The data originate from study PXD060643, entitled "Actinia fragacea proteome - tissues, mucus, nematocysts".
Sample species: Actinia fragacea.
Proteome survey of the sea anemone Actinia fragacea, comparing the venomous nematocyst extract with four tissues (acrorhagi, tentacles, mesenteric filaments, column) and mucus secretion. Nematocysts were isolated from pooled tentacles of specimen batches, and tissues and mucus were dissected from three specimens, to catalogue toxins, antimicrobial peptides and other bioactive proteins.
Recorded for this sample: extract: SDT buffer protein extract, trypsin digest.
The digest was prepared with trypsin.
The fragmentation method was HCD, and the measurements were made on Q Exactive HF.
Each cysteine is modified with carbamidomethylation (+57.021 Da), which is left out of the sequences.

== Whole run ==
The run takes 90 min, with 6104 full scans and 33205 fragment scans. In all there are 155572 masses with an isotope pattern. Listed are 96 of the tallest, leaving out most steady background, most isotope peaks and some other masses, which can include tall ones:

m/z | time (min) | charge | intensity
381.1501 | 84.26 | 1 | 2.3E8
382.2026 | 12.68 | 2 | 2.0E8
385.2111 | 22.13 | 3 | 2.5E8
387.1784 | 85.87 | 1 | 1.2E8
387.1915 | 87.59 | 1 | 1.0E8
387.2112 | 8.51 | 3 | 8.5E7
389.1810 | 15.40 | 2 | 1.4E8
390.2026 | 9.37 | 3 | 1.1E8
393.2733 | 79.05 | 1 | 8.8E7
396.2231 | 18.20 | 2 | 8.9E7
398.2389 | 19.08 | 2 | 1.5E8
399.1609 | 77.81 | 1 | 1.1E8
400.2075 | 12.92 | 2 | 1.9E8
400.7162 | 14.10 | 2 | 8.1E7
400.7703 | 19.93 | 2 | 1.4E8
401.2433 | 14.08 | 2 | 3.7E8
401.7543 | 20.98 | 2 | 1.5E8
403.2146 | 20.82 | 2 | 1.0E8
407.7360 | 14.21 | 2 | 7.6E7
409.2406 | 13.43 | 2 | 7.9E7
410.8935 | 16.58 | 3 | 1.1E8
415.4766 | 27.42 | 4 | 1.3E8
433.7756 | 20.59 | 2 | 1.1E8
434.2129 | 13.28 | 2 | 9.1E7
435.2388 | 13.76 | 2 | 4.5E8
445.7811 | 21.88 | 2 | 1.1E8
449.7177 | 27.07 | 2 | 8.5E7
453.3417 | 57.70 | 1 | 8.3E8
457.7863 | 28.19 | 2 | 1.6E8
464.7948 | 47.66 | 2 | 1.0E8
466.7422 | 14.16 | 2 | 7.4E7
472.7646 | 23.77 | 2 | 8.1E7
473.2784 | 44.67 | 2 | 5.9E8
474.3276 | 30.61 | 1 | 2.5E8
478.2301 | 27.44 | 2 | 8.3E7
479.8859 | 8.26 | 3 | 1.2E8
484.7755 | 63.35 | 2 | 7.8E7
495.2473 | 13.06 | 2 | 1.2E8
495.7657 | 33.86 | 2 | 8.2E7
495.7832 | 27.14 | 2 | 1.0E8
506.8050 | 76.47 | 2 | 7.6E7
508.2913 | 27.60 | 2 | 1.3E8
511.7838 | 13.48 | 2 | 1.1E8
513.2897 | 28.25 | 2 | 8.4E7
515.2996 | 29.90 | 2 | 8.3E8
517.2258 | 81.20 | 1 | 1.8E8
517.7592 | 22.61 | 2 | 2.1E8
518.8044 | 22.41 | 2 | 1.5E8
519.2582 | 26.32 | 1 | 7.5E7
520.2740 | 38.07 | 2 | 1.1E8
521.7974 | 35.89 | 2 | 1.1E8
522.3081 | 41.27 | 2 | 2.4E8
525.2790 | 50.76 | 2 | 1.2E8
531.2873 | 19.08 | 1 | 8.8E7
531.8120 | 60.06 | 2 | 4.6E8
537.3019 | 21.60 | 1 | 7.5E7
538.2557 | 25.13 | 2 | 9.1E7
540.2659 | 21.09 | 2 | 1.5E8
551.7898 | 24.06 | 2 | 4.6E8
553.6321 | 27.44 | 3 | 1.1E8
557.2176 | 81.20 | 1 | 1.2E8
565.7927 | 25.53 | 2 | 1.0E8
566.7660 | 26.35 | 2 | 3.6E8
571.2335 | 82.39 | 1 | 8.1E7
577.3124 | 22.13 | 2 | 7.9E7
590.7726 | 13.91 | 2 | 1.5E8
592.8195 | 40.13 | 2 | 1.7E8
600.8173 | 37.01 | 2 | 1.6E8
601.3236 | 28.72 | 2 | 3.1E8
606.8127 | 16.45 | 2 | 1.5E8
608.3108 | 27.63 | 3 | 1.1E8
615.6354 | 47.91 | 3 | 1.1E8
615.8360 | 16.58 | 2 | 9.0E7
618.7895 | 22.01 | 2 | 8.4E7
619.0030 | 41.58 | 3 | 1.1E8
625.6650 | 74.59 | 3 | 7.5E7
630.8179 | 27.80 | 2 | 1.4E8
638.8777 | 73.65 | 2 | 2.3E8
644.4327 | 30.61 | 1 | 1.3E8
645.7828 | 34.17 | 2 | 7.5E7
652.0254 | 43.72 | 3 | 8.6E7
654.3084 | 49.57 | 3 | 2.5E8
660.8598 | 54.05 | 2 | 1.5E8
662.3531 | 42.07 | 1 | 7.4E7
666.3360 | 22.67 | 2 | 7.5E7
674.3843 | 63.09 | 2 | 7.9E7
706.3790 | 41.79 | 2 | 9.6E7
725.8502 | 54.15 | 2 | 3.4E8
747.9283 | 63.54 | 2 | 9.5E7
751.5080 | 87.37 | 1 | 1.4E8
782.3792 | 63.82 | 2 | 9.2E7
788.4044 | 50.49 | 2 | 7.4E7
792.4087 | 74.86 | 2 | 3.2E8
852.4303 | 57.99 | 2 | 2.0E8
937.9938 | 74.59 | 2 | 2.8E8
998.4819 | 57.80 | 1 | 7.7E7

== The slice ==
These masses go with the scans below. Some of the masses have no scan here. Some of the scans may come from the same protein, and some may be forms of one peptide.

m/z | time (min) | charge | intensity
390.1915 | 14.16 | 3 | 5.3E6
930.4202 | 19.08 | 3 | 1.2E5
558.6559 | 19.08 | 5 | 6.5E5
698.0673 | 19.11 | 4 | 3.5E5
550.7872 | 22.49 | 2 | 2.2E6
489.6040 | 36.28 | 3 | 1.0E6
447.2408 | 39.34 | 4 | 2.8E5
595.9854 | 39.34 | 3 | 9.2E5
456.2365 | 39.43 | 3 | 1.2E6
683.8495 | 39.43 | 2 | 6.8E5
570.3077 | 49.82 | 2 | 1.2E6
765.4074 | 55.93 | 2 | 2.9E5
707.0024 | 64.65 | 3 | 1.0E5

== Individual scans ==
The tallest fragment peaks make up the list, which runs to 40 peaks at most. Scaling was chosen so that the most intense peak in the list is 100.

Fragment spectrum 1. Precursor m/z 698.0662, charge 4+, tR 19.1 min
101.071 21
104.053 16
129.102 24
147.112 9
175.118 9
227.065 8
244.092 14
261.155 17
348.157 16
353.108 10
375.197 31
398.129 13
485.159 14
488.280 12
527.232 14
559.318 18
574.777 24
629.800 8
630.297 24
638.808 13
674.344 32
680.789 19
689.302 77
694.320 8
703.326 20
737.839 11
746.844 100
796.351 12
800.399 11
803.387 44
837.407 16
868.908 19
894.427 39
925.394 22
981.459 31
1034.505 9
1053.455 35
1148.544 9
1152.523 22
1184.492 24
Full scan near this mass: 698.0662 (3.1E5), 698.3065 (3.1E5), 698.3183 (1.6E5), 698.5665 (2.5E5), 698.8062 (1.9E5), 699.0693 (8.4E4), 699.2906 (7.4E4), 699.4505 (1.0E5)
Candidate sequences:
* ITSDHGNAEQMISEQGGPHTAHTTNR, probability 90%
Source protein: 2,3-bisphosphoglycerate-independent phosphoglycerate mutase (LOC116302246, A0A6P8IKM3, Actinia tenebrosa)
Assignments: y_14++ at 746.84; y_15++ at 803.39; b_10 at 1053.46; y_12-NH3++ at 630.30; b_11 at 1184.49; y_11++ at 574.78; b_9 at 925.39; imm(Q) at 101.07; y_13++ at 703.33; y_16++ at 868.91; imm(M) at 104.05; b_10++ at 527.23; y_12++ at 638.81; b_8 at 796.35; y_14-H2O++ at 737.84; y_7 at 800.40; y_1 at 175.12; y_9 at 1034.51; y_11 at 1148.54; y_12-H2O++ at 629.80; y_13-H2O++ at 694.32

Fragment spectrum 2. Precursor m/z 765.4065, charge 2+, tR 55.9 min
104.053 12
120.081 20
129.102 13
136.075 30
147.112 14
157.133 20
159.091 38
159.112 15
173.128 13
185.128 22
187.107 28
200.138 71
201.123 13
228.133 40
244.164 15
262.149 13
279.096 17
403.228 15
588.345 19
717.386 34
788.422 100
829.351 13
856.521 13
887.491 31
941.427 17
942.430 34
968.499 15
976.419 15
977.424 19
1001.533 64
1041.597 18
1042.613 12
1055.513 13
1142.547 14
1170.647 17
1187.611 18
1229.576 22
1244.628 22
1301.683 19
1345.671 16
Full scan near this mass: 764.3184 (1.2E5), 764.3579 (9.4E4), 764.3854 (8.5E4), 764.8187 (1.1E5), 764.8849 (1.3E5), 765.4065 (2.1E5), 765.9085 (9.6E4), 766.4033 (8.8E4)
Candidate sequences:
* ALTGWNVAEAAAISR, probability 99%
Source protein: Acyl-coenzyme A oxidase (LOC116288718, A0A6P8HFP9, Actinia tenebrosa)
Assignments: y_8 at 788.42; y_10 at 1001.53; imm(W) at 159.09; y_7 at 717.39; y_9 at 887.49; b_2 at 185.13; y_12 at 1244.63; a_2 at 157.13; y_6 at 588.35; y_11 at 1187.61; y_13 at 1345.67; y_2 at 262.15; int. IS-CO at 173.13; int. IS at 201.12

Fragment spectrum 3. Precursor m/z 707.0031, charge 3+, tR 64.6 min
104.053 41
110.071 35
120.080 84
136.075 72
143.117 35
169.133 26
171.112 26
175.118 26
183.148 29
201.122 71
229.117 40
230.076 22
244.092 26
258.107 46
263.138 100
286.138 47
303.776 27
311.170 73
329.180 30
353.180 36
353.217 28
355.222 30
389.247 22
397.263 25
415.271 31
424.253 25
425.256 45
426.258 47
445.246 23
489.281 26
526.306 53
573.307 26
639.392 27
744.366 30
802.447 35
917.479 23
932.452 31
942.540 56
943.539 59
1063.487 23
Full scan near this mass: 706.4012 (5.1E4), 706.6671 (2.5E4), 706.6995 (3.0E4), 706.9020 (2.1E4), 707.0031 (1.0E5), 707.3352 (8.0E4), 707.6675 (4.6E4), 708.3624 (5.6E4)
Candidate sequences:
* DLGYFTTSGLMSTGNGANVGR as its M+1 isotope, probability 90%
Source protein: Acyl-coenzyme A oxidase (LOC116288718, A0A6P8HFP9, Actinia tenebrosa)
Assignments: imm(F) at 120.08; imm(Y) at 136.08; a_2 at 201.12; b_3 at 286.14; imm(M) at 104.05; b_2 at 229.12; y_10 at 932.45; y_8 at 744.37; y_1 at 175.12; y_6 at 573.31; y_4 at 445.25; y_11 at 1063.49

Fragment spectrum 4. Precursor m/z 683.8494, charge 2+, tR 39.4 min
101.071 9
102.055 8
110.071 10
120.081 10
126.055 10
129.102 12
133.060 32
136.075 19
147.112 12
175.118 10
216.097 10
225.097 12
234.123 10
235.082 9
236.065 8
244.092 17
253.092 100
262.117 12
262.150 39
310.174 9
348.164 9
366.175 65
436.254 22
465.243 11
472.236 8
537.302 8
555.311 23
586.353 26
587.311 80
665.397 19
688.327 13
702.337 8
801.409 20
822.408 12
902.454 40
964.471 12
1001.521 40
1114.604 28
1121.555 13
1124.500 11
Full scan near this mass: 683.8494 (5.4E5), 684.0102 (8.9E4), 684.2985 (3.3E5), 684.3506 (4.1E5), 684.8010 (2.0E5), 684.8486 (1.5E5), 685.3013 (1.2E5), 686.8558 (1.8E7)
Candidate sequences:
* DHLVTVDPLDSR, probability 99%
Source protein: glycogenin glucosyltransferase (LOC116291870, A0A6P8HJB6, Actinia tenebrosa)
Assignments: b_2 at 253.09; y_5 at 587.31; b_3 at 366.18; y_9 at 1001.52; y_8 at 902.45; y_2 at 262.15; y_10 at 1114.60; y_7 at 801.41; a_2 at 225.10; b_4 at 465.24; y_1 at 175.12; imm(H) at 110.07; b_3-H2O at 348.16; b_2-H2O at 235.08; y_6 at 702.34

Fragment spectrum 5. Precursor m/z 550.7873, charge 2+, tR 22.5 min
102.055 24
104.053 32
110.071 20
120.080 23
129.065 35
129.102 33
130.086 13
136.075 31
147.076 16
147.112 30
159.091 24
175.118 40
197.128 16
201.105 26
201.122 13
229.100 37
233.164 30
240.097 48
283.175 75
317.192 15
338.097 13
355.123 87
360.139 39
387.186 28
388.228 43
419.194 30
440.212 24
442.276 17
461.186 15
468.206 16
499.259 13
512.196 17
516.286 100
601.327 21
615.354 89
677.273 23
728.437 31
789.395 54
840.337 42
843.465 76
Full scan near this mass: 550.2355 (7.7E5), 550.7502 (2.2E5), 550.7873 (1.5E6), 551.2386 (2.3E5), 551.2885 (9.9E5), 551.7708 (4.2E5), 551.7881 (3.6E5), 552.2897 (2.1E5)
Candidate sequences:
* EQDLVQAAAR, probability 99%
Source protein: Acyl-coenzyme A oxidase (LOC116288718, A0A6P8HFP9, Actinia tenebrosa)
Assignments: y_5 at 516.29; y_6 at 615.35; b_3-H2O at 355.12; y_8 at 843.47; b_2-H2O at 240.10; y_4 at 388.23; y_1 at 175.12; y_7 at 728.44; a_1 at 102.06; b_4-H2O at 468.21; y_3 at 317.19; y_5-NH3 at 499.26

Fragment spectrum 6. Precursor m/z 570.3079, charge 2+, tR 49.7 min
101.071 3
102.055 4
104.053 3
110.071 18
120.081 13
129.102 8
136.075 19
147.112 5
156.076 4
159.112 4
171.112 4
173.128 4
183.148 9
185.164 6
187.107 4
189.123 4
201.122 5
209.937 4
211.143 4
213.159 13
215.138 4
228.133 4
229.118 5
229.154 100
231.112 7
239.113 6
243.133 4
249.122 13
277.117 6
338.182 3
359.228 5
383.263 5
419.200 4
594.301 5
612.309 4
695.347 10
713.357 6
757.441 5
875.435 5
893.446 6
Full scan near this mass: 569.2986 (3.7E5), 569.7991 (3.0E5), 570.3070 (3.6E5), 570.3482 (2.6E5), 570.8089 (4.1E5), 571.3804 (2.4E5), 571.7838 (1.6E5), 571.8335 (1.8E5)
Candidate sequences:
* EFVVHTPTPL, probability 75%
Source protein: Acyl-coenzyme A oxidase (LOC116288718, A0A6P8HFP9, Actinia tenebrosa), if the peptide is right
Assignments: y_2 at 229.15; imm(H) at 110.07; imm(F) at 120.08; a_2 at 249.12; b_6-H2O at 695.35; int. HT at 239.11; b_6 at 713.36; b_2 at 277.12; b_8-H2O at 893.45; b_5-H2O at 594.30; y_2-H2O at 211.14; b_5 at 612.31; a_1 at 102.06; int. VHT at 338.18

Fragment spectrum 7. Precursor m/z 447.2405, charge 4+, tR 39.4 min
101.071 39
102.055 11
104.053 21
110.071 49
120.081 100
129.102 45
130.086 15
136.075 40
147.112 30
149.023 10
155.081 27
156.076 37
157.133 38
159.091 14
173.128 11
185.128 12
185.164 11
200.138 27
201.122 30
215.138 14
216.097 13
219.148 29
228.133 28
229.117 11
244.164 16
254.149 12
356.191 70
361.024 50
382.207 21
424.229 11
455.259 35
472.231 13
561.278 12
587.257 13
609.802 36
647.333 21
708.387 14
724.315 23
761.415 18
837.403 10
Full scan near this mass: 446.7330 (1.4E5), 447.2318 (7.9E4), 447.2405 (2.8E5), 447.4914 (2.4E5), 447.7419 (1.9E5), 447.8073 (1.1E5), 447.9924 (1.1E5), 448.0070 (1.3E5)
Candidate sequences:
* NLQVIPGVQIHDMGHK, probability 99%
Source protein: Acyl-coenzyme A oxidase (LOC116288718, A0A6P8HFP9, Actinia tenebrosa)
Assignments: b_3 at 356.19; imm(H) at 110.07; y_1-H2O at 129.10; imm(Q) at 101.07; y_11++ at 609.80; b_4 at 455.26; y_1 at 147.11; b_2 at 228.13; a_2 at 200.14; y_6 at 724.32; int. PGVQ at 382.21; imm(M) at 104.05; y_1-NH3 at 130.09; y_4 at 472.23; y_5 at 587.26; int. PGV at 254.15; y_10++ at 561.28; y_7 at 837.40

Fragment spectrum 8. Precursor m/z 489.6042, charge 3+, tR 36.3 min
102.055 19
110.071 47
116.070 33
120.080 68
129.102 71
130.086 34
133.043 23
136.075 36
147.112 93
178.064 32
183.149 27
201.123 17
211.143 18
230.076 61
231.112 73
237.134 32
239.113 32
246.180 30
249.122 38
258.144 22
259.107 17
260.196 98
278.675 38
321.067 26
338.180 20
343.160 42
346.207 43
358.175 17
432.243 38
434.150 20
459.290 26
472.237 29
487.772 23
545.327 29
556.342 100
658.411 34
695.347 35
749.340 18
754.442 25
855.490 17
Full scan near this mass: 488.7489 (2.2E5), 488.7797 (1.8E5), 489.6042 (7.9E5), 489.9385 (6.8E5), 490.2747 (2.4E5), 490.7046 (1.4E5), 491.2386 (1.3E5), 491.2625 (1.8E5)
Candidate sequences:
* EFVVHTPTPLAQK, probability 98%
Source protein: Acyl-coenzyme A oxidase (LOC116288718, A0A6P8HFP9, Actinia tenebrosa)
Assignments: y_5 at 556.34; y_1 at 147.11; y_1-H2O at 129.10; imm(F) at 120.08; imm(H) at 110.07; y_3 at 346.21; a_2 at 249.12; y_5++ at 278.68; b_6-H2O at 695.35; y_1-NH3 at 130.09; int. HT at 239.11; int. VH at 237.13; int. PL-CO at 183.15; y_4 at 459.29; y_7 at 754.44; y_9-H2O++ at 487.77; y_2-NH3 at 258.14; int. VHT at 338.18; a_1 at 102.06; int. PL at 211.14; b_3-H2O at 358.18; y_8 at 855.49; b_2-H2O at 259.11

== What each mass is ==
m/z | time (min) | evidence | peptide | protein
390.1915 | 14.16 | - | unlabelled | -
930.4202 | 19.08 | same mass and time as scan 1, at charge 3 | ITSDHGNAEQMISEQGGPHTAHTTNR | 2,3-bisphosphoglycerate-independent phosphoglycerate mutase (A0A6P8IKM3)
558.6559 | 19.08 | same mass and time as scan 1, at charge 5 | ITSDHGNAEQMISEQGGPHTAHTTNR | 2,3-bisphosphoglycerate-independent phosphoglycerate mutase (A0A6P8IKM3)
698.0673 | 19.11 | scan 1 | ITSDHGNAEQMISEQGGPHTAHTTNR | 2,3-bisphosphoglycerate-independent phosphoglycerate mutase (A0A6P8IKM3)
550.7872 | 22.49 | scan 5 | EQDLVQAAAR | Acyl-coenzyme A oxidase (A0A6P8HFP9)
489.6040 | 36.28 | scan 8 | EFVVHTPTPLAQK | Acyl-coenzyme A oxidase (A0A6P8HFP9)
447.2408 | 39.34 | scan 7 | NLQVIPGVQIHDMGHK | Acyl-coenzyme A oxidase (A0A6P8HFP9)
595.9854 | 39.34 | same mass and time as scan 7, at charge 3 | NLQVIPGVQIHDMGHK | Acyl-coenzyme A oxidase (A0A6P8HFP9)
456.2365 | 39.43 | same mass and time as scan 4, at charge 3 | DHLVTVDPLDSR | glycogenin glucosyltransferase (A0A6P8HJB6)
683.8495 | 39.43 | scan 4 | DHLVTVDPLDSR | glycogenin glucosyltransferase (A0A6P8HJB6)
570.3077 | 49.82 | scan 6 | EFVVHTPTPL (uncertain) | Acyl-coenzyme A oxidase (A0A6P8HFP9), if the peptide is right
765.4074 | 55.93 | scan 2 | ALTGWNVAEAAAISR | Acyl-coenzyme A oxidase (A0A6P8HFP9)
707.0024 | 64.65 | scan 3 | DLGYFTTSGLMSTGNGANVGR as its M+1 isotope | Acyl-coenzyme A oxidase (A0A6P8HFP9)

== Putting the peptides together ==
- Scans 2, 3, 5, 7 and 8: 5 peptides of Acyl-coenzyme A oxidase (LOC116288718, A0A6P8HFP9, Actinia tenebrosa). These scans cover residues 224-236, 275-290, 440-454, 566-575 and 616-636 of its 688 residues. Scan 6 may belong here too.